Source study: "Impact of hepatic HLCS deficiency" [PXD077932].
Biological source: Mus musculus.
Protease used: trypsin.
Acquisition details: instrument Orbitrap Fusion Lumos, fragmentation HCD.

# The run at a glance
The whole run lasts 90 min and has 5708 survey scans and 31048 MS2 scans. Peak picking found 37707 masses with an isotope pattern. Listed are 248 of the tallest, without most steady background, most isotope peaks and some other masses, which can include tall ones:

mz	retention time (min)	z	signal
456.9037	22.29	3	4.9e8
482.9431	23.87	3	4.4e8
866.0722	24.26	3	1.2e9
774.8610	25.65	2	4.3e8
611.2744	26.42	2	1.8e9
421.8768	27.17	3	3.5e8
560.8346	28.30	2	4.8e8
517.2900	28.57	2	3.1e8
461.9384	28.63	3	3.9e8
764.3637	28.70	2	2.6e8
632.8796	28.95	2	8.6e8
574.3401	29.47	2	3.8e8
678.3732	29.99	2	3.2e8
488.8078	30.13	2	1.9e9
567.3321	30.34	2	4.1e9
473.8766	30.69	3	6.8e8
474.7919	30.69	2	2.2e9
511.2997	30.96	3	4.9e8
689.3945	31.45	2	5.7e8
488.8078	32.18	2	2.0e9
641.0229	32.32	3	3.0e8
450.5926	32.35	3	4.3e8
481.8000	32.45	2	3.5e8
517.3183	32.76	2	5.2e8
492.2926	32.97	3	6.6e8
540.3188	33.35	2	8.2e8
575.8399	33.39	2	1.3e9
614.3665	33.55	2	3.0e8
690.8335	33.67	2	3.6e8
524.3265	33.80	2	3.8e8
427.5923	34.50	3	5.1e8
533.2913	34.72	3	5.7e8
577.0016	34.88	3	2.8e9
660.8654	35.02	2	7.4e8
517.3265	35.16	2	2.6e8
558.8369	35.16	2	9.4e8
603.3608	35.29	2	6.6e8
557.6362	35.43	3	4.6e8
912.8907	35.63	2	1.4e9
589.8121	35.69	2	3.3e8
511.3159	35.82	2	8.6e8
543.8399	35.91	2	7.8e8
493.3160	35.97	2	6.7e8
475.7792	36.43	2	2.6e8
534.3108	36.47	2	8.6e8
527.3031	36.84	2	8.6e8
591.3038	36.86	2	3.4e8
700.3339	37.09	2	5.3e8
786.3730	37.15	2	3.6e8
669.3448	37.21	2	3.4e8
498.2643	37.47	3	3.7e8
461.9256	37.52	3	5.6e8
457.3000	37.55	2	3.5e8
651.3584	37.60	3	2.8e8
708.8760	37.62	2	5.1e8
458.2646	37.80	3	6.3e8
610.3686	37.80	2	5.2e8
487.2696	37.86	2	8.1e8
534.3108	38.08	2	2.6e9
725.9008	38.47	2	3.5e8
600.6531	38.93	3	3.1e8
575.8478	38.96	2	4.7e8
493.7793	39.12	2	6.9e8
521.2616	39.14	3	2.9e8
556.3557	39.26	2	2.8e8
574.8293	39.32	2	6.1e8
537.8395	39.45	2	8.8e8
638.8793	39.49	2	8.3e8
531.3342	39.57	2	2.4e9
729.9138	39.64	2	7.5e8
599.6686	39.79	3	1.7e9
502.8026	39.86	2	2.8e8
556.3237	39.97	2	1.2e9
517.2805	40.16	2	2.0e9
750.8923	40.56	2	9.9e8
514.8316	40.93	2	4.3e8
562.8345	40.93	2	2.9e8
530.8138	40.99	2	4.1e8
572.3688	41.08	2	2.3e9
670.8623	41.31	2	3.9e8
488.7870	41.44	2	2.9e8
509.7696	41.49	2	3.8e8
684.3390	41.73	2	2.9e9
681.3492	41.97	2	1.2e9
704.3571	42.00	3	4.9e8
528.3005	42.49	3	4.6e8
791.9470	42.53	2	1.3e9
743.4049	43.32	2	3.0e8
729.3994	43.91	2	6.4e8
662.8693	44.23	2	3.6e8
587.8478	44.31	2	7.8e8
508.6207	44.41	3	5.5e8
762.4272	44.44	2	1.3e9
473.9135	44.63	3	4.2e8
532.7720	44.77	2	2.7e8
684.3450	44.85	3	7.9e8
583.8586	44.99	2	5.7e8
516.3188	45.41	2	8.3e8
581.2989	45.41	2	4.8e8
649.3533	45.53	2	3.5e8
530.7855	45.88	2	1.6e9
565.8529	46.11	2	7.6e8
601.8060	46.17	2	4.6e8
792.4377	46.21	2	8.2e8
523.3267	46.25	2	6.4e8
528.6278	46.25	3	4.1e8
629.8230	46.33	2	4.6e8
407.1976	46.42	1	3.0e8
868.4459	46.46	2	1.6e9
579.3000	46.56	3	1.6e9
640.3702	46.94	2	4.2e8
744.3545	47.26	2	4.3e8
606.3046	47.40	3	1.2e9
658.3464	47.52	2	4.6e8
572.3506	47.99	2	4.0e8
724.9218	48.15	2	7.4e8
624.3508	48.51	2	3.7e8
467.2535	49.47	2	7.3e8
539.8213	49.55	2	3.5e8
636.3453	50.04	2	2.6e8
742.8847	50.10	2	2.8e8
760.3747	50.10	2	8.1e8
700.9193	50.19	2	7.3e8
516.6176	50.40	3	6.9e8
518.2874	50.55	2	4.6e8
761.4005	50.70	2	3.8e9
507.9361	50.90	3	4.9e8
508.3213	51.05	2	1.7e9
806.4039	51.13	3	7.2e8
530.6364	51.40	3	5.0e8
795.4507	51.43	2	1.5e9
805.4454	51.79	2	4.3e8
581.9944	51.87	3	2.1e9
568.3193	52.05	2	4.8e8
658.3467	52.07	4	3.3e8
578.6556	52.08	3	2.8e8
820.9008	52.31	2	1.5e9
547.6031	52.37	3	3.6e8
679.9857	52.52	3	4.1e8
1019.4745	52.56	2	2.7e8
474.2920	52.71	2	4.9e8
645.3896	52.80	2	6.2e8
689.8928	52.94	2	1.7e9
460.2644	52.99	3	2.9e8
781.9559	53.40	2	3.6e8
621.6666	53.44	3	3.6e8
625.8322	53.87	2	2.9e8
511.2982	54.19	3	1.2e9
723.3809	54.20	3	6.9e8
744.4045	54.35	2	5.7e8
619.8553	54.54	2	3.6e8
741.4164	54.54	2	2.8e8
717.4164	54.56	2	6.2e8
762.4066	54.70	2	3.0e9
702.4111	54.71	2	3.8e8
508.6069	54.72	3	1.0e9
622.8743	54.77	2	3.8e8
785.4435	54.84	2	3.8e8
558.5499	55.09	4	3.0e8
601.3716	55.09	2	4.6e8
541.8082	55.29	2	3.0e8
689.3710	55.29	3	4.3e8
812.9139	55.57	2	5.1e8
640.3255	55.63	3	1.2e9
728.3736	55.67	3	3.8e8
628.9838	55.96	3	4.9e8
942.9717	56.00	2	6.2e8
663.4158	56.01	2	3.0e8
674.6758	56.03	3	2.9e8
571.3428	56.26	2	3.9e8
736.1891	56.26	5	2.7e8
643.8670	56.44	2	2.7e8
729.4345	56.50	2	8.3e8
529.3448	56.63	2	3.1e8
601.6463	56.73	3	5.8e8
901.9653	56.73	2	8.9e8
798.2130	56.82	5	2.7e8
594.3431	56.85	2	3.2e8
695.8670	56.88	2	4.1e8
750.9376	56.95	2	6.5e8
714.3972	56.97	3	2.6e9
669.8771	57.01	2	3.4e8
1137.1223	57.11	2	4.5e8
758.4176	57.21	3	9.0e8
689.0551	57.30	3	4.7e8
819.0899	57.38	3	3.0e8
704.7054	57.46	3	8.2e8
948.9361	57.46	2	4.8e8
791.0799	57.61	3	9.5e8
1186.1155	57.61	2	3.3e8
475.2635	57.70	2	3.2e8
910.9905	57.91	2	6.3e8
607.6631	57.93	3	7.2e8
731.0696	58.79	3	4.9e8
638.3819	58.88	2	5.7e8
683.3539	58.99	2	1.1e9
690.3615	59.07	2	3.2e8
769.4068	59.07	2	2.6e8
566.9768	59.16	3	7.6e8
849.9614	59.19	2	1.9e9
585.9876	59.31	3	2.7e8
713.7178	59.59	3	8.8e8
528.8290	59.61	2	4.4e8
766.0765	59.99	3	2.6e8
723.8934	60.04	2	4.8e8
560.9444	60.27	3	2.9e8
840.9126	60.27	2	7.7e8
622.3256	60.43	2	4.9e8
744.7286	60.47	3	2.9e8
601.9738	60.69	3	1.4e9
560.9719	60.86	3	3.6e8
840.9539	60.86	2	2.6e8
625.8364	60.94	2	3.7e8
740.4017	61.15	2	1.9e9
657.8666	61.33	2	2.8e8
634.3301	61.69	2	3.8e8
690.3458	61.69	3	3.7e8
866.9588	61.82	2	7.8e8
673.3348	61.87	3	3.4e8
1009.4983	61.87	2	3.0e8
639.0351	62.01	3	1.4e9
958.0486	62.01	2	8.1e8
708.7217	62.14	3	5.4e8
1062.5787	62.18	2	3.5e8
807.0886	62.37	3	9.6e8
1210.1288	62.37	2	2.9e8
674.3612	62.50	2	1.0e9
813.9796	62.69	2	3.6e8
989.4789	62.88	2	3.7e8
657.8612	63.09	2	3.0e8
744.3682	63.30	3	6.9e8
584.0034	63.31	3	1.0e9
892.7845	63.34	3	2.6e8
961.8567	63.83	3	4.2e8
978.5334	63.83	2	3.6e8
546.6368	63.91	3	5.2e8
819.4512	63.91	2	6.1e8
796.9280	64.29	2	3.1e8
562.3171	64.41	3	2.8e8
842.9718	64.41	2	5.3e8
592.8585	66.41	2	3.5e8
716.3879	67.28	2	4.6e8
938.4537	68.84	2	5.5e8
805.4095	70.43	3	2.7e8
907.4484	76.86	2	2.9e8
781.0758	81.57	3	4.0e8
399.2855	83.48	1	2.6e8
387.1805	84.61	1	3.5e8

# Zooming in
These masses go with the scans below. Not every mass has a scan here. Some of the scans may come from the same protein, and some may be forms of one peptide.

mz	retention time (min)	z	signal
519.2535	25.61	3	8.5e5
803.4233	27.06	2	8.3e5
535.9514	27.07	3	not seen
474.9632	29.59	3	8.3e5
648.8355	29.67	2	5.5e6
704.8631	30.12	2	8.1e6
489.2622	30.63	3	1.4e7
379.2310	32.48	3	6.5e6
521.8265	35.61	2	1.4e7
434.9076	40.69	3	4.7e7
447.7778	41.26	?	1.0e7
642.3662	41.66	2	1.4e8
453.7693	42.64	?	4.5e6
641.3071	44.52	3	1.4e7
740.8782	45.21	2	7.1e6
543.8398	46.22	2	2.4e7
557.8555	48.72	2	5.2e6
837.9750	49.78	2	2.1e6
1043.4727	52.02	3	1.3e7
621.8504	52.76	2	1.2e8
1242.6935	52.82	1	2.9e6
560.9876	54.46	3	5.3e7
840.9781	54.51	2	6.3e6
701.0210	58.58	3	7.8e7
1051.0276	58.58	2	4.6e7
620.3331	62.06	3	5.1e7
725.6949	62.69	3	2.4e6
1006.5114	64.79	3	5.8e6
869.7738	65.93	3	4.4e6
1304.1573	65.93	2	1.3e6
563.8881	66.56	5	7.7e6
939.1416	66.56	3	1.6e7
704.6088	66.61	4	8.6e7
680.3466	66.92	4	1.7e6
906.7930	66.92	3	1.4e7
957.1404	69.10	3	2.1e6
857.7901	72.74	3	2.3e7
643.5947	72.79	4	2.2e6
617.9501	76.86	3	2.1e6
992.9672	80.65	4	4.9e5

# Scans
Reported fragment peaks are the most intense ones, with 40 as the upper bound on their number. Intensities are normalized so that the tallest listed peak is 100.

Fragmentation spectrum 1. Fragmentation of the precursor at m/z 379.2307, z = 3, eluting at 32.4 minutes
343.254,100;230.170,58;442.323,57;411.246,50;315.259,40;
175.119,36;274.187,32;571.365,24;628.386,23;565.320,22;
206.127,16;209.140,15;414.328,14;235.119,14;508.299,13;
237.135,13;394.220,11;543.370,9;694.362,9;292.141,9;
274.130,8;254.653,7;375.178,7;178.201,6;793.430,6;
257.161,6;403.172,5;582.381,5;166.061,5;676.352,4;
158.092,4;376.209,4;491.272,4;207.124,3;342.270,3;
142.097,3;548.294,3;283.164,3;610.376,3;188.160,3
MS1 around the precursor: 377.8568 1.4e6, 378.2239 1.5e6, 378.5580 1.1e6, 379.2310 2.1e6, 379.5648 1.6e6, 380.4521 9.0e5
ID: [TMT6plex]-LVEGPHVR (99%)
From: Malonyl-CoA decarboxylase, mitochondrial (Mlycd, Q99J39)
Annotated peaks:
mz,ion
175.119,y1
274.187,y2
411.246,y3
206.127,y3²⁺
508.299,y4
254.653,y4²⁺
565.320,y5
283.164,y5²⁺
694.362,y6
793.430,y7
343.254,b1
442.323,b2
571.365,b3
628.386,b4
158.092,y1-NH3
257.161,y2-NH3
394.220,y3-NH3
491.272,y4-NH3
548.294,y5-NH3
676.352,y6-H2O
610.376,b4-H2O
315.259,a1
414.328,a2
543.370,a3
207.124,int PH-CO
209.140,int HV-CO
235.119,int PH
237.135,int HV
292.141,int GPH
230.170,whole tag

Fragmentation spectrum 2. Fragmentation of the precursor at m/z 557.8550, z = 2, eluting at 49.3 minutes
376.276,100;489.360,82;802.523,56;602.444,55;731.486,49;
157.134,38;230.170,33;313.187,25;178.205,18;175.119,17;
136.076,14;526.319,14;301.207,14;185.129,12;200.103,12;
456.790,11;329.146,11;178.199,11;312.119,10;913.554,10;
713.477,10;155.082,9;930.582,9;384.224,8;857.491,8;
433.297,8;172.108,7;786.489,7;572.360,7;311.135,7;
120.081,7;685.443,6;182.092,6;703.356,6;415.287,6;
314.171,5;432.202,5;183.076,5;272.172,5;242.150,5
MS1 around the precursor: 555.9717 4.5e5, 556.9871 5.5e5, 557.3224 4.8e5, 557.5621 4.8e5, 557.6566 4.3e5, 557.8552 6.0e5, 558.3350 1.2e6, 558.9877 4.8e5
ID: AIQAELLK[TMT6plex] (99%)
From: Peptidyl-prolyl cis-trans isomerase D (Ppid, Q9CR16)
Annotated peaks:
mz,ion
376.276,y1
489.360,y2
602.444,y3
731.486,y4
802.523,y5
930.582,y6
185.129,b2
313.187,b3
384.224,b4
713.477,y4-H2O
913.554,y6-NH3
456.790,y6-H2O²⁺
157.134,a2
172.108,int QA-CO
200.103,int QA
242.150,int IQ
311.135,int QAE-H2O
314.171,int AEL
329.146,int QAE
230.170,whole tag

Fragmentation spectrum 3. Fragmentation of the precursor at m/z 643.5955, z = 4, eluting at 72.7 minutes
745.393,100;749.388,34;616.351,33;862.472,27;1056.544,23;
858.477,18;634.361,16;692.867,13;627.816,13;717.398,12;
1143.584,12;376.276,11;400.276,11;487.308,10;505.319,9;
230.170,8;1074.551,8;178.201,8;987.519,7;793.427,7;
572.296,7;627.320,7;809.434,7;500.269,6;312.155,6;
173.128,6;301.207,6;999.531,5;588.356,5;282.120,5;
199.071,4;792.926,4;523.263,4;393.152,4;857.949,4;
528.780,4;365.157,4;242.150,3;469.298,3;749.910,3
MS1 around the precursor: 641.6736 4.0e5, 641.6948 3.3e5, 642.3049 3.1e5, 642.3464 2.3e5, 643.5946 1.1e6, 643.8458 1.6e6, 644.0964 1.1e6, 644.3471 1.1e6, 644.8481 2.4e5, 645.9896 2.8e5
ID: [TMT6plex]-AVSEEIESILQSGHLDEEK[TMT6plex] (99%)
From: Secernin-3 (Scrn3, Q3TMH2)
Annotated peaks:
mz,ion
376.276,y1
505.319,y2
634.361,y3
749.388,y4
862.472,y5
999.531,y6
500.269,y6²⁺
1056.544,y7
528.780,y7²⁺
1143.584,y8
572.296,y8²⁺
692.867,y10²⁺
792.926,y12²⁺
301.207,b1
400.276,b2
487.308,b3
616.351,b4
745.393,b5
858.477,b6
987.519,b7
1074.551,b8
627.320,y9-H2O²⁺
627.816,y9-NH3²⁺
469.298,b3-H2O
588.356,a4
717.398,a5
242.150,int LQ
282.120,int SGH
230.170,whole tag
793.427,y12²⁺ iso1

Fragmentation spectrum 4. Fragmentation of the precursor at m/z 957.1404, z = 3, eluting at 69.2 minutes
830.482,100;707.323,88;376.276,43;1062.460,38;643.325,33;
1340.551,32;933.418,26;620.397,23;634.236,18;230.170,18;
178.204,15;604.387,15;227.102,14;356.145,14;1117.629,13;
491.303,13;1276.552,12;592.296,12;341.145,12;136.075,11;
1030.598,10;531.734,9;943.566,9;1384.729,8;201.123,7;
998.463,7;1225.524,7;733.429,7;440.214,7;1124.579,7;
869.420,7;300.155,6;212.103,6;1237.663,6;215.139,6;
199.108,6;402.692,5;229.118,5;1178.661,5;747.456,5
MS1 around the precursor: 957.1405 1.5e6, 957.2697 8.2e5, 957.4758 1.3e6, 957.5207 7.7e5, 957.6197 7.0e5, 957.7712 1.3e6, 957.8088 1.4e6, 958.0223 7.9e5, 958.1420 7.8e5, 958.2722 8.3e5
ID: [TMT6plex]-GM[Oxidation]SADPEEYDLADLSSLPEIDK[TMT6plex] (99%)
From: NADPH--cytochrome P450 reductase (Por, P37040)
Annotated peaks:
mz,ion
376.276,y1
491.303,y2
604.387,y3
733.429,y4
830.482,y5
943.566,y6
1030.598,y7
1117.629,y8
592.296,b4
707.323,b5
933.418,b7
1062.460,b8
1225.524,b9
1340.551,b10
643.325,b5-CH4SO
869.420,b7-CH4SO
998.463,b8-CH4SO
1276.552,b10-CH4SO
199.108,int PE-CO
201.123,int LS
227.102,int PE
229.118,int DL
300.155,int DLA
356.145,int PEE
634.236,int PEEYD
136.075,imm(Y)
230.170,whole tag

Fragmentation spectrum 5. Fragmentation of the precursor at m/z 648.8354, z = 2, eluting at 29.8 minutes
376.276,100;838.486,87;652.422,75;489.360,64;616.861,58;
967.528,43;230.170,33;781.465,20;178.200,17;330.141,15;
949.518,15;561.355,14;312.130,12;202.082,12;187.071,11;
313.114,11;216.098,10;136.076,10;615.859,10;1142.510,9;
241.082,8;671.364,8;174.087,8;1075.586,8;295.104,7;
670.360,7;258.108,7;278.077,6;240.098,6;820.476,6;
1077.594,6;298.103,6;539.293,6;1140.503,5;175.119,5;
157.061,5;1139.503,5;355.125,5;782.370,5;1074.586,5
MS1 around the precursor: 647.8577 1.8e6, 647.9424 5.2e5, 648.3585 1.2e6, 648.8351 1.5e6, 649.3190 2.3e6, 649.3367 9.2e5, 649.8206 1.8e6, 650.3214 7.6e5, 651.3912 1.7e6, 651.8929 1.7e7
ID: NSQEGEYIK[TMT6plex] (99%)
From: Echinoderm microtubule-associated protein-like 4 (Eml4, Q3UMY5)
Annotated peaks:
mz,ion
376.276,y1
489.360,y2
652.422,y3
781.465,y4
838.486,y5
967.528,y6
202.082,b2
330.141,b3
820.476,y5-H2O
949.518,y6-H2O
539.293,y7-H2O²⁺
312.130,b3-H2O
313.114,b3-NH3
174.087,a2
187.071,int EG
216.098,int SQ
240.098,int QE-H2O
258.108,int QE
136.076,imm(Y)
230.170,whole tag

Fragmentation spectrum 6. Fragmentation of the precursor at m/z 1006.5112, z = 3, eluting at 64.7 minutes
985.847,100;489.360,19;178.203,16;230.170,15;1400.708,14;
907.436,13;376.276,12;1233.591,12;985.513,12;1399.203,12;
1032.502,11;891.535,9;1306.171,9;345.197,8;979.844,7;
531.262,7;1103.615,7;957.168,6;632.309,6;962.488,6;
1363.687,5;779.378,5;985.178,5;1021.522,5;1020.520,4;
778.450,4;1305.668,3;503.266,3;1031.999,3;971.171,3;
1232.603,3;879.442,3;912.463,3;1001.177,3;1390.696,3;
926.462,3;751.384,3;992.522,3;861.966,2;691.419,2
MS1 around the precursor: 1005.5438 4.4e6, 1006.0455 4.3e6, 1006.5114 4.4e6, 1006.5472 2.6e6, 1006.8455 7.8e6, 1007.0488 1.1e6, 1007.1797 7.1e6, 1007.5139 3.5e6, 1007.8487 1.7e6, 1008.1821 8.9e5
ID: [TMT6plex]-DGETFQLM[Oxidation]ELYGREPDLSSDIK[TMT6plex] (99%)
From: Major urinary protein 20 (Mup20, Q5FW60)
Annotated peaks:
mz,ion
376.276,y1
489.360,y2
691.419,y4
778.450,y5
891.535,y6
1103.615,y8
345.197,b1
531.262,b3
632.309,b4
779.378,b5
907.436,b6
1020.520,b7
1232.603,b9-CH4SO
503.266,a3
751.384,a5
879.442,a6
992.522,a7
985.178,prec-CH4SO³⁺
230.170,whole tag
985.513,prec-CH4SO³⁺ iso1
1021.522,b7 iso1

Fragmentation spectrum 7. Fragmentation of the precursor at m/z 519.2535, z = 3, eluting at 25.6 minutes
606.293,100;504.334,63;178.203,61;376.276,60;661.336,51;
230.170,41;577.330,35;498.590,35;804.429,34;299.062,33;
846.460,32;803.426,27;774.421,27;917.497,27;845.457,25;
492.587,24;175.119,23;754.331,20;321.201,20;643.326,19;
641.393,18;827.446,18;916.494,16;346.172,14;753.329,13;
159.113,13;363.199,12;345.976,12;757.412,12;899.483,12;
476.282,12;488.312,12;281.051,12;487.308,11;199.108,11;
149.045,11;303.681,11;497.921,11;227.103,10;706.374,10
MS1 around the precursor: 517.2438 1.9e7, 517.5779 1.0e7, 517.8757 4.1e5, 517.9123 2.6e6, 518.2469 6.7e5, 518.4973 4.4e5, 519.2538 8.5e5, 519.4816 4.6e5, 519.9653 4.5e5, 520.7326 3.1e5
ID: [TMT6plex]-SSSDM[Oxidation]PETITSR (99%)
From: Signal peptide peptidase (Hm13, Q9D8V0)
Annotated peaks:
mz,ion
175.119,y1
363.199,y3
476.282,y4
577.330,y5
706.374,y6
803.426,y7
606.293,b4
753.329,b5
346.172,y3-NH3
497.921,prec-CH4SO³⁺
230.170,whole tag

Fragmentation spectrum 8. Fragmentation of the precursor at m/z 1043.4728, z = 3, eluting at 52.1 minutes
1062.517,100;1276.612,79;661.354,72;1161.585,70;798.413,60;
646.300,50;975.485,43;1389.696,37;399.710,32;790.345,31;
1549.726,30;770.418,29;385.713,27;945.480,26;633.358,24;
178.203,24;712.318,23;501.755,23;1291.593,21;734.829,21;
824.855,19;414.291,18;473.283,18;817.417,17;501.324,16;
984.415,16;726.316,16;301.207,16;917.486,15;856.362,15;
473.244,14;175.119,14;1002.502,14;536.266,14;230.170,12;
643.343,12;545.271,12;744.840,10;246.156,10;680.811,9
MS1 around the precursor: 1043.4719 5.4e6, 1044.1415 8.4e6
ID: [TMT6plex]-AISC[Carbamidomethyl]HFGSSDC[Carbamidomethyl]QC[Carbamidomethyl]IDVSGTSQENIAR (99%)
From: Phytanoyl-CoA dioxygenase, peroxisomal (Phyh, O35386)
Annotated peaks:
mz,ion
175.119,y1
246.156,y2
473.283,y4
817.417,y7
975.485,y9
1062.517,y10
1161.585,y11
1276.612,y12
1389.696,y13
1549.726,y14
301.207,b1
414.291,b2
501.324,b3
661.354,b4
798.413,b5
399.710,b5²⁺
945.480,b6
473.244,b6²⁺
1002.502,b7
501.755,b7²⁺
545.271,b8²⁺
1291.593,b10
646.300,b10²⁺
726.316,b11²⁺
790.345,b12²⁺
984.415,b15²⁺
643.343,b4-H2O
536.266,b8-H2O²⁺
633.358,a4
770.418,a5
917.486,a6
230.170,whole tag

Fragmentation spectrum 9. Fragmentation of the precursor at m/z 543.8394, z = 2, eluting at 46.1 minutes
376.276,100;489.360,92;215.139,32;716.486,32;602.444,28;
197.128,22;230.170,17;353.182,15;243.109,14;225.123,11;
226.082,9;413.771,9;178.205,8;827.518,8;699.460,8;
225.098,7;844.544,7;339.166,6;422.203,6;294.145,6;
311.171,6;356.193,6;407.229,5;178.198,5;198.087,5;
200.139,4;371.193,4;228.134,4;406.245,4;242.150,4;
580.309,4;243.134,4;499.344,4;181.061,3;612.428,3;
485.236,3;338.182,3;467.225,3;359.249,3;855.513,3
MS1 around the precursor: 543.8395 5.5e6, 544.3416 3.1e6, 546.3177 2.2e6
ID: EIQNLIK[TMT6plex] (99%)
From: Isochorismatase domain-containing protein 1 (Isoc1, Q91V64)
Annotated peaks:
mz,ion
376.276,y1
489.360,y2
602.444,y3
716.486,y4
844.544,y5
243.134,b2
371.193,b3
485.236,b4
359.249,y1-NH3
699.460,y4-NH3
827.518,y5-NH3
225.123,b2-H2O
353.182,b3-H2O
467.225,b4-H2O
580.309,b5-H2O
215.139,a2
200.139,int NL-CO
228.134,int NL
242.150,int IQ
243.109,int QN
356.193,int IQN
230.170,whole tag

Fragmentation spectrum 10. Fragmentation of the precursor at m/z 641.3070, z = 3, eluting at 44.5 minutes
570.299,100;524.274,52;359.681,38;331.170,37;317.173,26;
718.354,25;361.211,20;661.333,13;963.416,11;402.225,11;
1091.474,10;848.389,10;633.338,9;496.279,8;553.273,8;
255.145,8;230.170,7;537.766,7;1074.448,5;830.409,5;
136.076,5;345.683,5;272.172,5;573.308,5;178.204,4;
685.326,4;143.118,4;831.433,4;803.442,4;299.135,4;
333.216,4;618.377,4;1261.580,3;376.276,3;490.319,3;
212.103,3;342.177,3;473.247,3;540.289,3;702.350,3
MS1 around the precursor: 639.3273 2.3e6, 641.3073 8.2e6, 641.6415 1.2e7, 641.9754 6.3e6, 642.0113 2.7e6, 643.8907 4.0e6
ID: [TMT6plex]-MYHGIQDYDPNSPR (99%)
From: Phytanoyl-CoA dioxygenase, peroxisomal (Phyh, O35386)
Annotated peaks:
mz,ion
272.172,y2
473.247,y4
570.299,y5
685.326,y6
848.389,y7
963.416,y8
1091.474,y9
1261.580,y11
361.211,b1
524.274,b2
661.333,b3
331.170,b3²⁺
718.354,b4
359.681,b4²⁺
831.433,b5
537.766,b7²⁺
255.145,y2-NH3
342.177,y3-NH3
553.273,y5-NH3
1074.448,y9-NH3
333.216,a1
496.279,a2
633.338,a3
803.442,a5
212.103,int PN
299.135,int PNS
136.076,imm(Y)
230.170,whole tag

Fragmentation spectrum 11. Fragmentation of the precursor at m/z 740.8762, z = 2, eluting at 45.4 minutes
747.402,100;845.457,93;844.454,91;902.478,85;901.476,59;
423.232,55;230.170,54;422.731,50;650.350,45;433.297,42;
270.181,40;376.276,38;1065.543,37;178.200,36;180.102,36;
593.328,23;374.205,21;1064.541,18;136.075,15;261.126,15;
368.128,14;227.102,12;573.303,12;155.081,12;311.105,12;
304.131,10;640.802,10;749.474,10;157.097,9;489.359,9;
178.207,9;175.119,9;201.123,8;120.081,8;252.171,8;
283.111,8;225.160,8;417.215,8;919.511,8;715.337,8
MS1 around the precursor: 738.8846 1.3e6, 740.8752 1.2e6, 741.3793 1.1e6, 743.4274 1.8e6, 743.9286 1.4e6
ID: GVLM[Oxidation]YGPPGC[Carbamidomethyl]GK[TMT6plex] (99%)
From: 26S proteasome regulatory subunit 6B (Psmc4, P54775)
Annotated peaks:
mz,ion
376.276,y1
433.297,y2
593.328,y3
650.350,y4
747.402,y5
844.454,y6
422.731,y6²⁺
901.476,y7
1064.541,y8
157.097,b2
270.181,b3
417.215,b4
252.171,b3-H2O
573.303,b6-CH4SO
155.081,int GP
261.126,int LM[Oxidation]
283.111,int M[Oxidation]Y-CO
311.105,int M[Oxidation]Y
368.128,int M[Oxidation]YG
136.075,imm(Y)
230.170,whole tag
845.457,y6 iso1

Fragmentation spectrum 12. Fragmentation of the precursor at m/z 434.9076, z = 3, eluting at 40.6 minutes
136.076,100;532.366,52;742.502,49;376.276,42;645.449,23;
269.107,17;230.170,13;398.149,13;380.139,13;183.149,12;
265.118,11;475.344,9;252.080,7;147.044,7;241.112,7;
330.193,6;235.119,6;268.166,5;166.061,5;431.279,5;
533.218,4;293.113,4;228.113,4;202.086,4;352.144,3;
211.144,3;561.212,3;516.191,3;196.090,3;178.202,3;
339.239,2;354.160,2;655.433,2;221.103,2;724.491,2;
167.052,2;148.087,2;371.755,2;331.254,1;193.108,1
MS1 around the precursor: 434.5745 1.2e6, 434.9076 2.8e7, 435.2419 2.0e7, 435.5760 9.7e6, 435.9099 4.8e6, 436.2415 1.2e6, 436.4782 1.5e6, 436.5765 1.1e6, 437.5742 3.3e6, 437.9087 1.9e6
ID: YEMHPLGVK[TMT6plex] (99%)
From: D-beta-hydroxybutyrate dehydrogenase, mitochondrial (Bdh1, Q80XN0)
Annotated peaks:
mz,ion
376.276,y1
475.344,y2
532.366,y3
645.449,y4
742.502,y5
371.755,y5²⁺
293.113,b2
561.212,b4
265.118,a2
533.218,a4
183.149,int PL-CO
211.144,int PL
235.119,int HP
241.112,int MH-CO
268.166,int PLG
269.107,int MH
380.139,int EMH-H2O
398.149,int EMH
136.076,imm(Y)
230.170,whole tag

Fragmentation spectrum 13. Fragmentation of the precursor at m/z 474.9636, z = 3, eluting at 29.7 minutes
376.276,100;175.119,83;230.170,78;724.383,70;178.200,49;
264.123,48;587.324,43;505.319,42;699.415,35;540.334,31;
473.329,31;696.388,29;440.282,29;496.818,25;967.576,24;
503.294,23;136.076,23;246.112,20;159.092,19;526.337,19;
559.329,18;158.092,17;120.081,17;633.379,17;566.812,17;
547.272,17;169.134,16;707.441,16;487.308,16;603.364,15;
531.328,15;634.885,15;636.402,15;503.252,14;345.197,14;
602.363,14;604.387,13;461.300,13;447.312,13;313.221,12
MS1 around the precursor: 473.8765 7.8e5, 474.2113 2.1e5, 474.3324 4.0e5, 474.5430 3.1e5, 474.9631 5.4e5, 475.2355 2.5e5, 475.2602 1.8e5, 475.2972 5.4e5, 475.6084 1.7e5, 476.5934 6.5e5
ID: [TMT6plex]-ARPVAPVASVAR (90%)
From: Acylpeptide hydrolase (Apeh, A0A0A6YXV0)
Annotated peaks:
mz,ion
175.119,y1
503.294,y5
602.363,y6
699.415,y7
158.092,y1-NH3
440.282,b2-NH3
636.402,b4-NH3
707.441,b5-NH3
487.308,b8-H2O²⁺
531.328,b9-NH3²⁺
230.170,whole tag

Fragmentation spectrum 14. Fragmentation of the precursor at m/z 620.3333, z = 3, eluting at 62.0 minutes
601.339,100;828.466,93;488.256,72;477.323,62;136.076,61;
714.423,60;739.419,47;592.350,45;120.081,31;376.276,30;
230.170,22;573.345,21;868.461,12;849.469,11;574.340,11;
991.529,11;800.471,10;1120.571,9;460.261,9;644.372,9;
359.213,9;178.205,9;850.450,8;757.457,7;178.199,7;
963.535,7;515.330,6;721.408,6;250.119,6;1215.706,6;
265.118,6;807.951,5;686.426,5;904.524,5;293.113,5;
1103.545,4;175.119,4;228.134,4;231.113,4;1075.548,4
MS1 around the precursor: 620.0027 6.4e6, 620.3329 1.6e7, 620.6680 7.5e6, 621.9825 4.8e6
ID: [TMT6plex]-EEIINYEFDTK[TMT6plex] (99%)
From: Signal peptide peptidase (Hm13, Q9D8V0)
Annotated peaks:
mz,ion
376.276,y1
477.323,y2
592.350,y3
739.419,y4
868.461,y5
359.213,b1
488.256,b2
601.339,b3
714.423,b4
828.466,b5
991.529,b6
1120.571,b7
574.340,y3-H2O
721.408,y4-H2O
850.450,y5-H2O
1103.545,b7-NH3
460.261,a2
573.345,a3
686.426,a4
800.471,a5
963.535,a6
228.134,int IN
265.118,int YE-CO
293.113,int YE
120.081,imm(F)
136.076,imm(Y)
230.170,whole tag

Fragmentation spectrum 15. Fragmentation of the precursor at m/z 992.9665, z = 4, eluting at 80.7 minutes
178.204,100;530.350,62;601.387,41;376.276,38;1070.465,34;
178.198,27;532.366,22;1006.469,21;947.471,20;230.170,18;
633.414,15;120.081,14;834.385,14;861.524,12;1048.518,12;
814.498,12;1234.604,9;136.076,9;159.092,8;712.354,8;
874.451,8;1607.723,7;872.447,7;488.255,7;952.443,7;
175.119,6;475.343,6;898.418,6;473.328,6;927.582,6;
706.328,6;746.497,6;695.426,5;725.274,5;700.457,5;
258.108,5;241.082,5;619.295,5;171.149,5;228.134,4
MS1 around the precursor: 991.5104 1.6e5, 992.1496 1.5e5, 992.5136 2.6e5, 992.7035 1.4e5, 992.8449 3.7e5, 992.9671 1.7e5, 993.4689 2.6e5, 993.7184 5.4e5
ID: [TMT6plex]-M[Oxidation]ATYGEGDPTDNAQDFYDWLQETDVDLTGVK[TMT6plex] (90%)
From: NADPH--cytochrome P450 reductase (Por, P37040)
Annotated peaks:
mz,ion
376.276,y1
475.343,y2
532.366,y3
633.414,y4
746.497,y5
861.524,y6
712.354,b4
898.418,b6
1070.465,b8
1006.469,b8-CH4SO
120.081,imm(F)
136.076,imm(Y)
159.092,imm(W)
230.170,whole tag

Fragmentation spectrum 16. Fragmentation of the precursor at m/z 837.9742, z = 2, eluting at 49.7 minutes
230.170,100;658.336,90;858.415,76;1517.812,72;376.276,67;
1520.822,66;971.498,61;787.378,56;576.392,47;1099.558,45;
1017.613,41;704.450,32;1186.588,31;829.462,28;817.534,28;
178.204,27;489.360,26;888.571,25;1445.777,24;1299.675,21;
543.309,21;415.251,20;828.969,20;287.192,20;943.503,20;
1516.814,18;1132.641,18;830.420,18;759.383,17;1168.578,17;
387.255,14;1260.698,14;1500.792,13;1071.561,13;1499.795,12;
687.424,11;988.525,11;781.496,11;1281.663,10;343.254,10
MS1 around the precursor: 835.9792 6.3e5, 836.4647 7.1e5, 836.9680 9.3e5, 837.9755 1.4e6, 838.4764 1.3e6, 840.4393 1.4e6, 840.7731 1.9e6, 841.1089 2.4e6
ID: [TMT6plex]-GQQDEALQSLK[TMT6plex] (99%)
From: Antiviral innate immune response effector IFIT1 (Ifit1, Q64282)
Annotated peaks:
mz,ion
376.276,y1
489.360,y2
576.392,y3
704.450,y4
817.534,y5
888.571,y6
1017.613,y7
1132.641,y8
1260.698,y9
287.192,b1
415.251,b2
543.309,b3
658.336,b4
787.378,b5
858.415,b6
971.498,b7
1099.558,b8
1186.588,b9
1299.675,b10
687.424,y4-NH3
1168.578,b9-H2O
1281.663,b10-H2O
387.255,a2
759.383,a5
830.420,a6
943.503,a7
1071.561,a8
828.969,prec-H2O²⁺
829.462,prec-NH3²⁺
230.170,whole tag

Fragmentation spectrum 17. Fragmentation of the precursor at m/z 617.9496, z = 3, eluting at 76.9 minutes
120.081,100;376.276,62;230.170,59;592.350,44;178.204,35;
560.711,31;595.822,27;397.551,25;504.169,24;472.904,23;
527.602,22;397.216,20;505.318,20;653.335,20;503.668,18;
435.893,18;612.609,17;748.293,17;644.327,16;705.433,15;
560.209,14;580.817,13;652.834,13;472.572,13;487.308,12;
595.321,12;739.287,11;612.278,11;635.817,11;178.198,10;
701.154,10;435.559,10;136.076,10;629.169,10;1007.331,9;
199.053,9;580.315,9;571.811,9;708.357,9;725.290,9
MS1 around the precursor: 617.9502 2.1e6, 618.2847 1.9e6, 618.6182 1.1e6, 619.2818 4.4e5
ID: not identified

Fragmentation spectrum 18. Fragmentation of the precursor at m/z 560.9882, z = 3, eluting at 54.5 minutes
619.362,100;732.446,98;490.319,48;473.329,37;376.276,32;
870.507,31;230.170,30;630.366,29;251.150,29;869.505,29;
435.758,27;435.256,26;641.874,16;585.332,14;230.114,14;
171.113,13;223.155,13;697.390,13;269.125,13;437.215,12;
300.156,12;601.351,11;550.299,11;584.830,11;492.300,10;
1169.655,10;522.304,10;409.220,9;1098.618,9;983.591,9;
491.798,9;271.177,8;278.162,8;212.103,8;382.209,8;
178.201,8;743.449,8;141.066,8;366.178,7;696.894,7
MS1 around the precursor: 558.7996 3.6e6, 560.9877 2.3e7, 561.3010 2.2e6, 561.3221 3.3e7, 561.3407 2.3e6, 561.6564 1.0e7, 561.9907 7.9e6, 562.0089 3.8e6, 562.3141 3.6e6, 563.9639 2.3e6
ID: LGTQLADLHLENK[TMT6plex] (99%)
From: Ketosamine-3-kinase (Fn3krp, Q8K274)
Annotated peaks:
mz,ion
376.276,y1
490.319,y2
619.362,y3
732.446,y4
869.505,y5
435.256,y5²⁺
491.798,y6²⁺
584.830,y8²⁺
171.113,b2
601.351,y3-H2O
696.894,y10-NH3²⁺
382.209,b4-H2O
212.103,int TQ-H2O
223.155,int LH-CO
230.114,int TQ
251.150,int LH
300.156,int LAD
366.178,int DLH
437.215,int ADLH
230.170,whole tag
435.758,y5²⁺ iso1
492.300,y6²⁺ iso1
585.332,y8²⁺ iso1
870.507,y5 iso1

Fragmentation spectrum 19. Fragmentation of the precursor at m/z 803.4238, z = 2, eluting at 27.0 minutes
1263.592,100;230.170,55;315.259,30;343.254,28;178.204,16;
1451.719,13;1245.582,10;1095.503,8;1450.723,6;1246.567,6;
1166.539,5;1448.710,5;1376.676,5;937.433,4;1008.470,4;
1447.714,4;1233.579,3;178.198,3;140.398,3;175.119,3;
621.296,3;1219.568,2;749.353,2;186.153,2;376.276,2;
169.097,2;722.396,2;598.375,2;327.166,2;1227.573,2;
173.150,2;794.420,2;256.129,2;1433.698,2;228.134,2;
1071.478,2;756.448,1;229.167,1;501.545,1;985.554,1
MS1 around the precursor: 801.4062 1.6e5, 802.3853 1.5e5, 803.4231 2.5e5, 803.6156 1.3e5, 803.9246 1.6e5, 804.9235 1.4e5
ID: [TMT6plex]-IPASASTQSQGSSR (99%)
From: Transmembrane protein 176A (Tmem176a, Q9DCS1)
Annotated peaks:
mz,ion
175.119,y1
621.296,y6
749.353,y7
937.433,y9
1008.470,y10
1095.503,y11
1166.539,y12
1263.592,y13
343.254,b1
598.375,b4
756.448,b6
985.554,b8
1245.582,y13-H2O
1246.567,y13-NH3
315.259,a1
794.420,prec-H2O²⁺
169.097,int PA
256.129,int PAS
327.166,int PASA
230.170,whole tag

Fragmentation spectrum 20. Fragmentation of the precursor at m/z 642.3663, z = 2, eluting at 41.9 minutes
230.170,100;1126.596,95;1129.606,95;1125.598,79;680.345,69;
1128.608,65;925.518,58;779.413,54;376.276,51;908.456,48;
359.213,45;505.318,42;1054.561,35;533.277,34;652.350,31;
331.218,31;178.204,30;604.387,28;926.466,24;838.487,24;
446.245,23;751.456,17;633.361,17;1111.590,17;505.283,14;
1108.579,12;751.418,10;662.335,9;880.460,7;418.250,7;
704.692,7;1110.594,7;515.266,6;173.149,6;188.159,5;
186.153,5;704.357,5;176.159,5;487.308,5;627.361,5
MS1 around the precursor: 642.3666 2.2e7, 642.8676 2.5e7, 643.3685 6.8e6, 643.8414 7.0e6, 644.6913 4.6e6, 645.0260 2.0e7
ID: [TMT6plex]-ESSFVEK[TMT6plex] (99%)
From: NADPH--cytochrome P450 reductase (Por, P37040)
Annotated peaks:
mz,ion
376.276,y1
505.318,y2
604.387,y3
751.456,y4
838.487,y5
925.518,y6
359.213,b1
446.245,b2
533.277,b3
680.345,b4
779.413,b5
908.456,b6
487.308,y2-H2O
515.266,b3-H2O
662.335,b4-H2O
331.218,a1
418.250,a2
505.283,a3
652.350,a4
751.418,a5
880.460,a6
633.361,prec-H2O²⁺
230.170,whole tag

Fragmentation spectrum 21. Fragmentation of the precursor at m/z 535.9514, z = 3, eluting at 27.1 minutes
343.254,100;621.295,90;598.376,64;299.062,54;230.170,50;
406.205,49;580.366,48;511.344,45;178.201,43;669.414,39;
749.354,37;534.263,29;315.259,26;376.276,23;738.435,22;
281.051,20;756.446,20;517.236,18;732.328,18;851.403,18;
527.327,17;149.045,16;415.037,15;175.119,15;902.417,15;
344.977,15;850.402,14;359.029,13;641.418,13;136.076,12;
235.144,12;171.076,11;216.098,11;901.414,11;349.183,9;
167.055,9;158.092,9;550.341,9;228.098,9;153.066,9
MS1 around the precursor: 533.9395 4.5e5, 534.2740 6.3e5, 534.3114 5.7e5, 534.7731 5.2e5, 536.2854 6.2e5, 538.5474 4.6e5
The same neutral mass as scan 19, in a different charge state and at about the same time. The peaks in common include scan 19's b1, b4, b6, y1, y6 and y7.
ID: [TMT6plex]-IPASASTQSQGSSR (99%)
From: Transmembrane protein 176A (Tmem176a, Q9DCS1)
Annotated peaks:
mz,ion
175.119,y1
349.183,y3
406.205,y4
534.263,y5
621.295,y6
749.354,y7
850.402,y8
343.254,b1
511.344,b3
598.376,b4
669.414,b5
756.446,b6
158.092,y1-NH3
517.236,y5-NH3
732.328,y7-NH3
580.366,b4-H2O
738.435,b6-H2O
315.259,a1
641.418,a5
216.098,int QS
230.170,whole tag

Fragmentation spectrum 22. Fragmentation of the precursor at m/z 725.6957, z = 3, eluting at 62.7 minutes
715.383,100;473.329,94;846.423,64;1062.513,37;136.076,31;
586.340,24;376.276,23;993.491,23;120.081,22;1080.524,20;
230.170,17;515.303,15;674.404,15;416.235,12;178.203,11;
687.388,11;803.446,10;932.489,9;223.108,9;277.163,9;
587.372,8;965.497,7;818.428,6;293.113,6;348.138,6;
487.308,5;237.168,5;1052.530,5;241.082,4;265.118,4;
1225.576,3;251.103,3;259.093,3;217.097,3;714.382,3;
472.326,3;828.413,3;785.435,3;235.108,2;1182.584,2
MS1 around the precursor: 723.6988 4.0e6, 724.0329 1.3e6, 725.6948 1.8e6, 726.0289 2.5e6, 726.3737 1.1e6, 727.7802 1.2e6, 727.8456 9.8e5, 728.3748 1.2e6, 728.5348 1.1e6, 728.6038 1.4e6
ID: [TMT6plex]-GEVAEMFSYEESNPK[TMT6plex] (99%)
From: Signal peptide peptidase (Hm13, Q9D8V0)
Annotated peaks:
mz,ion
376.276,y1
473.329,y2
237.168,y2²⁺
587.372,y3
674.404,y4
803.446,y5
932.489,y6
1182.584,y8
416.235,b2
515.303,b3
586.340,b4
715.383,b5
846.423,b6
993.491,b7
1080.524,b8
785.435,y5-H2O
828.413,b6-H2O
1062.513,b8-H2O
1225.576,b9-H2O
487.308,a3
687.388,a5
818.428,a6
965.497,a7
1052.530,a8
217.097,int FS-H2O
223.108,int SY-CO
235.108,int FS
241.082,int EE-H2O
251.103,int SY
259.093,int EE
265.118,int YE-CO
293.113,int YE
120.081,imm(F)
136.076,imm(Y)
230.170,whole tag

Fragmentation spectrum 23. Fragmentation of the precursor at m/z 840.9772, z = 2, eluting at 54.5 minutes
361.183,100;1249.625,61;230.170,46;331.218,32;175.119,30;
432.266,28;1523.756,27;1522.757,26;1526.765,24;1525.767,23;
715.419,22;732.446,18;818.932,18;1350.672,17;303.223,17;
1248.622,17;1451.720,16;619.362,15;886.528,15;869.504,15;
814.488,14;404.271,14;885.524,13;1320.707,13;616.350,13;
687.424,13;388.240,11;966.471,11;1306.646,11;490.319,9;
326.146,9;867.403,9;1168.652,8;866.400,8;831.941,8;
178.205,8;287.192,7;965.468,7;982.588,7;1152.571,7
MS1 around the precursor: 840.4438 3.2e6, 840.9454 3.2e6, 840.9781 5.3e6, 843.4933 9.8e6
The same neutral mass as scan 18, at another charge and at about the same time. Shared peaks include scan 18's y2, y3, y4 and y5.
ID: LGTQLADLHLENK[TMT6plex] (90%)
From: Ketosamine-3-kinase (Fn3krp, Q8K274)
Annotated peaks:
mz,ion
490.319,y2
619.362,y3
732.446,y4
869.504,y5
982.588,y6
1168.652,y8
715.419,y4-NH3
230.170,whole tag

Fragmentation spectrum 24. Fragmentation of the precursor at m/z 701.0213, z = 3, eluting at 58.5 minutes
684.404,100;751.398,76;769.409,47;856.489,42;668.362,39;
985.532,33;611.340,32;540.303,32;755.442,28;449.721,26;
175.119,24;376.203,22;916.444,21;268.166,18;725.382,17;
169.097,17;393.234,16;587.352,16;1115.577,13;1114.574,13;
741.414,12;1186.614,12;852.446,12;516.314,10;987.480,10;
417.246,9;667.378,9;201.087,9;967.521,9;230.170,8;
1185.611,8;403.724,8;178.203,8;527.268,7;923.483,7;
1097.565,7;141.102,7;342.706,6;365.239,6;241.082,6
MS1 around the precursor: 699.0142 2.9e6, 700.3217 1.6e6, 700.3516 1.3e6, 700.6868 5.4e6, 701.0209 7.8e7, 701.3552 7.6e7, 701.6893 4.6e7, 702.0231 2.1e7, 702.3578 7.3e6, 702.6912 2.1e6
ID: [TMT6plex]-YFAGTM[Oxidation]AEETAPAVLER (99%)
From: Regucalcin (Rgn, Q64374)
Annotated peaks:
mz,ion
175.119,y1
417.246,y3
516.314,y4
587.352,y5
684.404,y6
342.706,y6²⁺
755.442,y7
856.489,y8
985.532,y9
1114.574,y10
1185.611,y11
393.234,b1
540.303,b2
611.340,b3
668.362,b4
769.409,b5
916.444,b6
987.480,b7
667.378,y6-NH3
967.521,y9-H2O
751.398,b5-H2O
852.446,b6-CH4SO
923.483,b7-CH4SO
365.239,a1
741.414,a5
141.102,int AP-CO
169.097,int AP
201.087,int AE
268.166,int PAV
230.170,whole tag
1115.577,y10 iso1

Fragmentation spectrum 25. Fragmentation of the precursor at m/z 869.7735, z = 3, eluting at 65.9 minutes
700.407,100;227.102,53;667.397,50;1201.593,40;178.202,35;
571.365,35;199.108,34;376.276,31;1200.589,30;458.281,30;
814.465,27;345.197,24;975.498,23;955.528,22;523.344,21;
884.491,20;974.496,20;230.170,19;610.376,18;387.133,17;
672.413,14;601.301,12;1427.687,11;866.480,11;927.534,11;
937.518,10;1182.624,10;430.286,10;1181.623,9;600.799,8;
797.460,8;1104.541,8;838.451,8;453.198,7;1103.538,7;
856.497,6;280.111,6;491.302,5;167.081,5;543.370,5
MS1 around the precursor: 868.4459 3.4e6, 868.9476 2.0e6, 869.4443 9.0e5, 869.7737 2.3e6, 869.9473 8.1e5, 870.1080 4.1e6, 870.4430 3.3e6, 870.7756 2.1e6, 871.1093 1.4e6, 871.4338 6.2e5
ID: [TMT6plex]-DILEPSAPEPEPEC[Carbamidomethyl]FGSFK[TMT6plex] (99%)
From: Gasdermin-D (Gsdmd, Q9D8T2)
Annotated peaks:
mz,ion
376.276,y1
523.344,y2
610.376,y3
667.397,y4
814.465,y5
974.496,y6
1103.538,y7
1200.589,y8
600.799,y8²⁺
345.197,b1
458.281,b2
571.365,b3
700.407,b4
797.460,b5
884.491,b6
955.528,b7
1181.623,b9
866.480,b6-H2O
937.518,b7-H2O
430.286,a2
543.370,a3
672.413,a4
856.497,a6
927.534,a7
199.108,int EP-CO
227.102,int EP
387.133,int PEC[Carbamidomethyl]
453.198,int PEPE
230.170,whole tag
601.301,y8²⁺ iso1
975.498,y6 iso1
1104.541,y7 iso1
1182.624,b9 iso1
1201.593,y8 iso1

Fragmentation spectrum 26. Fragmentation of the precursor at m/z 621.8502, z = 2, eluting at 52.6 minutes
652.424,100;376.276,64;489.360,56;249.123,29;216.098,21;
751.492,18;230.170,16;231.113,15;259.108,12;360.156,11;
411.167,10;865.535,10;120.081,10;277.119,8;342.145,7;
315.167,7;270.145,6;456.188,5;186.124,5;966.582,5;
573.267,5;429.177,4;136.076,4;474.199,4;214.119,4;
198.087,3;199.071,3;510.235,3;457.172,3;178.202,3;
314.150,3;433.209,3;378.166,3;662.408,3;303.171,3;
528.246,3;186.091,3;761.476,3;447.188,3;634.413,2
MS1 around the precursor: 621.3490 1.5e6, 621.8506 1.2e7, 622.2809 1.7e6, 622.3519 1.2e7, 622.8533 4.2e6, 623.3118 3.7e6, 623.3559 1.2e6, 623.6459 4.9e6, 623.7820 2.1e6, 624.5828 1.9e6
ID: EFTNVYIK[TMT6plex] (99%)
From: Polyadenylate-binding protein 1 (Pabpc1, P29341)
Annotated peaks:
mz,ion
376.276,y1
489.360,y2
652.424,y3
751.492,y4
865.535,y5
966.582,y6
277.119,b2
378.166,b3
634.413,y3-H2O
259.108,b2-H2O
360.156,b3-H2O
474.199,b4-H2O
573.267,b5-H2O
249.123,a2
186.124,int NV-CO
198.087,int TN-H2O
214.119,int NV
216.098,int TN
315.167,int TNV
120.081,imm(F)
136.076,imm(Y)
230.170,whole tag

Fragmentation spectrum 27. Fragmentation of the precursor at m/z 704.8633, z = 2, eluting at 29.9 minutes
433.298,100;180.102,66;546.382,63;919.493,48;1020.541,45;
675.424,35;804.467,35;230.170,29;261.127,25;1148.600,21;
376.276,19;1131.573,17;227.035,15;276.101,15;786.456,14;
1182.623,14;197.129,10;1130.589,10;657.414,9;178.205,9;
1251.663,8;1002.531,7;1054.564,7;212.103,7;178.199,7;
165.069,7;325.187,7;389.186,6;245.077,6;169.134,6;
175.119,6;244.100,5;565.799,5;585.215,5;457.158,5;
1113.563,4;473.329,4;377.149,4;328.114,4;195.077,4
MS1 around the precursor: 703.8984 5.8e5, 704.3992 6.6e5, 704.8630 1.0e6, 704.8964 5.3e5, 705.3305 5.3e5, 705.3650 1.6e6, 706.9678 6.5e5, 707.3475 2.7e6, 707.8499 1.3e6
ID: IM[Oxidation]QTDEEIGK[TMT6plex] (99%)
From: Dr1-associated corepressor (Drap1, Q9D6N5)
Annotated peaks:
mz,ion
376.276,y1
433.298,y2
546.382,y3
675.424,y4
804.467,y5
919.493,y6
1020.541,y7
1148.600,y8
261.127,b2
389.186,b3
657.414,y4-H2O
786.456,y5-H2O
1002.531,y7-H2O
1130.589,y8-H2O
1131.573,y8-NH3
565.799,y8-H2O²⁺
197.129,b2-CH4SO
325.187,b3-CH4SO
245.077,int DE
276.101,int M[Oxidation]Q
377.149,int M[Oxidation]QT
230.170,whole tag

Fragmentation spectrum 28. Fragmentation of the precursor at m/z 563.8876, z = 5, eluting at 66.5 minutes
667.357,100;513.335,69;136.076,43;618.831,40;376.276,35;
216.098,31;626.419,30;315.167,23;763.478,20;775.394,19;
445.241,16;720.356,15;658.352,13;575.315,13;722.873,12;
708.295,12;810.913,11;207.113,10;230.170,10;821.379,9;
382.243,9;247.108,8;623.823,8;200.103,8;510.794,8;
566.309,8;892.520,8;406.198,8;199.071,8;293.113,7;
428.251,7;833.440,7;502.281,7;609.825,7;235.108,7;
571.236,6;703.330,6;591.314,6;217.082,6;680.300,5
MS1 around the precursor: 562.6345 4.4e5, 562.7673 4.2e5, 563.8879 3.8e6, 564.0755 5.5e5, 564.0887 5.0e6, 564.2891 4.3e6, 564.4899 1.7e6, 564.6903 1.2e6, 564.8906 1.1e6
ID: TNVLYELAQYASEPSEQEHLHK[TMT6plex] (99%)
From: NADPH--cytochrome P450 reductase (Por, P37040)
Annotated peaks:
mz,ion
376.276,y1
513.335,y2
626.419,y3
763.478,y4
382.243,y4²⁺
892.520,y5
510.794,y6²⁺
575.315,y7²⁺
618.831,y8²⁺
667.357,y9²⁺
445.241,y9³⁺
775.394,y11²⁺
810.913,y12²⁺
216.098,b2
315.167,b3
428.251,b4
591.314,b5
720.356,b6
833.440,b7
502.281,y6-NH3²⁺
566.309,y7-H2O²⁺
609.825,y8-H2O²⁺
658.352,y9-H2O²⁺
722.873,y10-H2O²⁺
199.071,b2-NH3
703.330,b6-NH3
200.103,int AQ
207.113,int YA-CO
217.082,int SE
235.108,int YA
293.113,int YE
406.198,int LYE
571.236,int PSEQE
708.295,int PSEQEH
136.076,imm(Y)
230.170,whole tag

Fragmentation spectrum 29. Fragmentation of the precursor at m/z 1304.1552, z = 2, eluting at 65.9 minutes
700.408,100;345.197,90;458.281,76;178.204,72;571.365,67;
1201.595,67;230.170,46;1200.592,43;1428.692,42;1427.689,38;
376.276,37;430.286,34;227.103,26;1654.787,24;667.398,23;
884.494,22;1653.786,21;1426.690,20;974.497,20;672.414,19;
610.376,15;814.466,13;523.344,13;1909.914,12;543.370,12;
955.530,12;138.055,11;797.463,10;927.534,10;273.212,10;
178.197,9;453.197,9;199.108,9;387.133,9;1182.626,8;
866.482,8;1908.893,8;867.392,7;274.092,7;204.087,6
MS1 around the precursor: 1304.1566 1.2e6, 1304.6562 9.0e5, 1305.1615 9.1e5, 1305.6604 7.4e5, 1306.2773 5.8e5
Same neutral mass as scan 25, at another charge and at about the same time. Shared peaks include scan 25's b7, y1, y2, y3, y4, y5, y6 and y8.
ID: [TMT6plex]-DILEPSAPEPEPEC[Carbamidomethyl]FGSFK[TMT6plex] (99%)
From: Gasdermin-D (Gsdmd, Q9D8T2)
Annotated peaks:
mz,ion
376.276,y1
523.344,y2
610.376,y3
667.398,y4
814.466,y5
974.497,y6
1200.592,y8
1426.690,y10
345.197,b1
458.281,b2
571.365,b3
700.408,b4
797.463,b5
884.494,b6
955.530,b7
866.482,b6-H2O
430.286,a2
543.370,a3
672.414,a4
927.534,a7
199.108,int EP-CO
227.103,int EP
387.133,int PEC[Carbamidomethyl]
453.197,int PEPE
230.170,whole tag

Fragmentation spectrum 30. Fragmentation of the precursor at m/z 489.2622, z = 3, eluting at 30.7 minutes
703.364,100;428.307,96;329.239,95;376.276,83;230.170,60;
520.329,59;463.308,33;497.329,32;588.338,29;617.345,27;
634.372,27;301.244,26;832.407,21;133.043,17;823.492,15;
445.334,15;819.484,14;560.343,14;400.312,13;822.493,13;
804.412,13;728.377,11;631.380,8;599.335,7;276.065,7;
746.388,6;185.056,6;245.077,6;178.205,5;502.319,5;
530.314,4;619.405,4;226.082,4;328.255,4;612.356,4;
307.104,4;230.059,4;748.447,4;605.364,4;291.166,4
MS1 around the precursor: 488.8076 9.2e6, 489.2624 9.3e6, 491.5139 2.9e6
ID: [TMT6plex]-VVC[Carbamidomethyl]DENGSK[TMT6plex] (99%)
From: Polyadenylate-binding protein 1 (Pabpc1, P29341)
Annotated peaks:
mz,ion
376.276,y1
463.308,y2
520.329,y3
634.372,y4
329.239,b1
428.307,b2
588.338,b3
703.364,b4
832.407,b5
502.319,y3-H2O
617.345,y4-NH3
746.388,y5-NH3
301.244,a1
400.312,a2
560.343,a3
804.412,a5
245.077,int DE
276.065,int C[Carbamidomethyl]D
133.043,imm(C(cam))
230.170,whole tag

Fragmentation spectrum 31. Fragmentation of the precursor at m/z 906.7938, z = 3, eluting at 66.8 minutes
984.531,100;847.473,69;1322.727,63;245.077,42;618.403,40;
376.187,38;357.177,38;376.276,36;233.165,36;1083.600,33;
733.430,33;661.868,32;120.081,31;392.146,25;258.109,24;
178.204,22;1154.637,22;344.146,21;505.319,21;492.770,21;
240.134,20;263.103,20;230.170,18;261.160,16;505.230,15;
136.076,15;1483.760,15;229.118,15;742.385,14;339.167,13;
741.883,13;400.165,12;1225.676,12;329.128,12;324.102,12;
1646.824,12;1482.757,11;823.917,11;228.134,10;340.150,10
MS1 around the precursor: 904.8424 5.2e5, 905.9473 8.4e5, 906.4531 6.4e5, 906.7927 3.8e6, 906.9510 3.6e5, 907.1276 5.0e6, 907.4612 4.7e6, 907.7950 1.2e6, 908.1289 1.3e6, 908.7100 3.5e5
ID: LFDEVQEVIYC[Carbamidomethyl]PAAVHNDLEK[TMT6plex] (99%)
From: Secernin-3 (Scrn3, Q3TMH2)
Annotated peaks:
mz,ion
376.276,y1
505.319,y2
618.403,y3
733.430,y4
847.473,y5
984.531,y6
492.770,y6²⁺
1083.600,y7
1154.637,y8
1225.676,y9
1322.727,y10
661.868,y10²⁺
1482.757,y11
741.883,y11²⁺
261.160,b2
376.187,b3
505.230,b4
233.165,a2
228.134,int VQ
229.118,int EV
240.134,int PAA
245.077,int DE
258.109,int QE
263.103,int FD
324.102,int YC[Carbamidomethyl]
329.128,int C[Carbamidomethyl]PA
339.167,int EVQ-H2O
344.146,int DEV
357.177,int EVQ
392.146,int FDE
400.165,int C[Carbamidomethyl]PAA
120.081,imm(F)
136.076,imm(Y)
230.170,whole tag
742.385,y11²⁺ iso1
1483.760,y11 iso1

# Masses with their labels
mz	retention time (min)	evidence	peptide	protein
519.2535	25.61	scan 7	[TMT6plex]-SSSDM[Oxidation]PETITSR	Hm13
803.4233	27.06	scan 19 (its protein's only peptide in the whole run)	[TMT6plex]-IPASASTQSQGSSR	Tmem176a (rests on one peptide)
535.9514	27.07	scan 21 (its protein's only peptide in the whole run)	[TMT6plex]-IPASASTQSQGSSR	Tmem176a (rests on one peptide)
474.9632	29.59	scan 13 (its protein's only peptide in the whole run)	[TMT6plex]-ARPVAPVASVAR	Apeh (rests on one peptide)
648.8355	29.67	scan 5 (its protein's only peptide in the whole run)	NSQEGEYIK[TMT6plex]	Eml4 (rests on one peptide)
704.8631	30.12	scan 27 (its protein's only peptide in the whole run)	IM[Oxidation]QTDEEIGK[TMT6plex]	Drap1 (rests on one peptide)
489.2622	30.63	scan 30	[TMT6plex]-VVC[Carbamidomethyl]DENGSK[TMT6plex]	Pabpc1
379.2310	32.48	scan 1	[TMT6plex]-LVEGPHVR	Mlycd
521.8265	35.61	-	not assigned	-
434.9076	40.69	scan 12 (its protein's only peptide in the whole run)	YEMHPLGVK[TMT6plex]	Bdh1 (rests on one peptide)
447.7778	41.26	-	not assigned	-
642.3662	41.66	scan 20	[TMT6plex]-ESSFVEK[TMT6plex]	Por
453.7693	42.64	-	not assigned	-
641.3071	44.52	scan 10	[TMT6plex]-MYHGIQDYDPNSPR	Phyh
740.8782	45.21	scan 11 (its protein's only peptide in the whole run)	GVLM[Oxidation]YGPPGC[Carbamidomethyl]GK[TMT6plex]	Psmc4 (rests on one peptide)
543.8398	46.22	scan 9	EIQNLIK[TMT6plex]	Isoc1
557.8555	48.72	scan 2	AIQAELLK[TMT6plex]	Ppid
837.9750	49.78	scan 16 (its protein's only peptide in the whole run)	[TMT6plex]-GQQDEALQSLK[TMT6plex]	Ifit1 (rests on one peptide)
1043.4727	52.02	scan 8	[TMT6plex]-AISC[Carbamidomethyl]HFGSSDC[Carbamidomethyl]QC[Carbamidomethyl]IDVSGTSQENIAR	Phyh
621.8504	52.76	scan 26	EFTNVYIK[TMT6plex]	Pabpc1
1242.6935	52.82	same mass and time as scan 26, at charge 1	EFTNVYIK[TMT6plex]	Pabpc1
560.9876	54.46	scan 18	LGTQLADLHLENK[TMT6plex]	Fn3krp
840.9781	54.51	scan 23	LGTQLADLHLENK[TMT6plex]	Fn3krp
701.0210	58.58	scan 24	[TMT6plex]-YFAGTM[Oxidation]AEETAPAVLER	Rgn
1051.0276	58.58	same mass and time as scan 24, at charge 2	[TMT6plex]-YFAGTM[Oxidation]AEETAPAVLER	Rgn
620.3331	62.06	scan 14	[TMT6plex]-EEIINYEFDTK[TMT6plex]	Hm13
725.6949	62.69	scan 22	[TMT6plex]-GEVAEMFSYEESNPK[TMT6plex]	Hm13
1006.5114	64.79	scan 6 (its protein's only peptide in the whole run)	[TMT6plex]-DGETFQLM[Oxidation]ELYGREPDLSSDIK[TMT6plex]	Mup20 (rests on one peptide)
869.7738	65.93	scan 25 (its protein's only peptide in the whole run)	[TMT6plex]-DILEPSAPEPEPEC[Carbamidomethyl]FGSFK[TMT6plex]	Gsdmd (rests on one peptide)
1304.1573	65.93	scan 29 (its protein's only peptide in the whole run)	[TMT6plex]-DILEPSAPEPEPEC[Carbamidomethyl]FGSFK[TMT6plex]	Gsdmd (rests on one peptide)
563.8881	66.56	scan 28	TNVLYELAQYASEPSEQEHLHK[TMT6plex]	Por
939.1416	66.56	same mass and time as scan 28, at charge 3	TNVLYELAQYASEPSEQEHLHK[TMT6plex]	Por
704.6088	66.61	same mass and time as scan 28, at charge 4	TNVLYELAQYASEPSEQEHLHK[TMT6plex]	Por
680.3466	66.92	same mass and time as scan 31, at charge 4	LFDEVQEVIYC[Carbamidomethyl]PAAVHNDLEK[TMT6plex]	Scrn3
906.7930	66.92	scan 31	LFDEVQEVIYC[Carbamidomethyl]PAAVHNDLEK[TMT6plex]	Scrn3
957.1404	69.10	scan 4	[TMT6plex]-GM[Oxidation]SADPEEYDLADLSSLPEIDK[TMT6plex]	Por
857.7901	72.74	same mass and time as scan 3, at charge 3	[TMT6plex]-AVSEEIESILQSGHLDEEK[TMT6plex]	Scrn3
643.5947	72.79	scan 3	[TMT6plex]-AVSEEIESILQSGHLDEEK[TMT6plex]	Scrn3
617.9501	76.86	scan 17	not assigned	-
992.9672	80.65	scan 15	[TMT6plex]-M[Oxidation]ATYGEGDPTDNAQDFYDWLQETDVDLTGVK[TMT6plex]	Por

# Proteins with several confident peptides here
- Scans 3 and 31: 2 peptides of Secernin-3 (Scrn3, Q3TMH2). These scans cover residues 30-50 and 378-396 of its 418 residues.
- Scans 4, 15, 20 and 28: 4 peptides of NADPH--cytochrome P450 reductase (Por, P37040). These scans cover residues 66-72, 109-130, 137-167 and 383-404 of its 678 residues.
- Scans 7, 14 and 22: 3 peptides of Signal peptide peptidase (Hm13, Q9D8V0). These scans cover residues 62-73, 151-161 and 338-352 of its 378 residues.
- Scans 8 and 10: 2 peptides of Phytanoyl-CoA dioxygenase, peroxisomal (Phyh, O35386). These scans cover residues 232-245 and 277-302 of its 338 residues.
- Scans 26 and 30: 2 peptides of Polyadenylate-binding protein 1 (Pabpc1, P29341). These scans cover residues 130-138 and 189-196 of its 636 residues.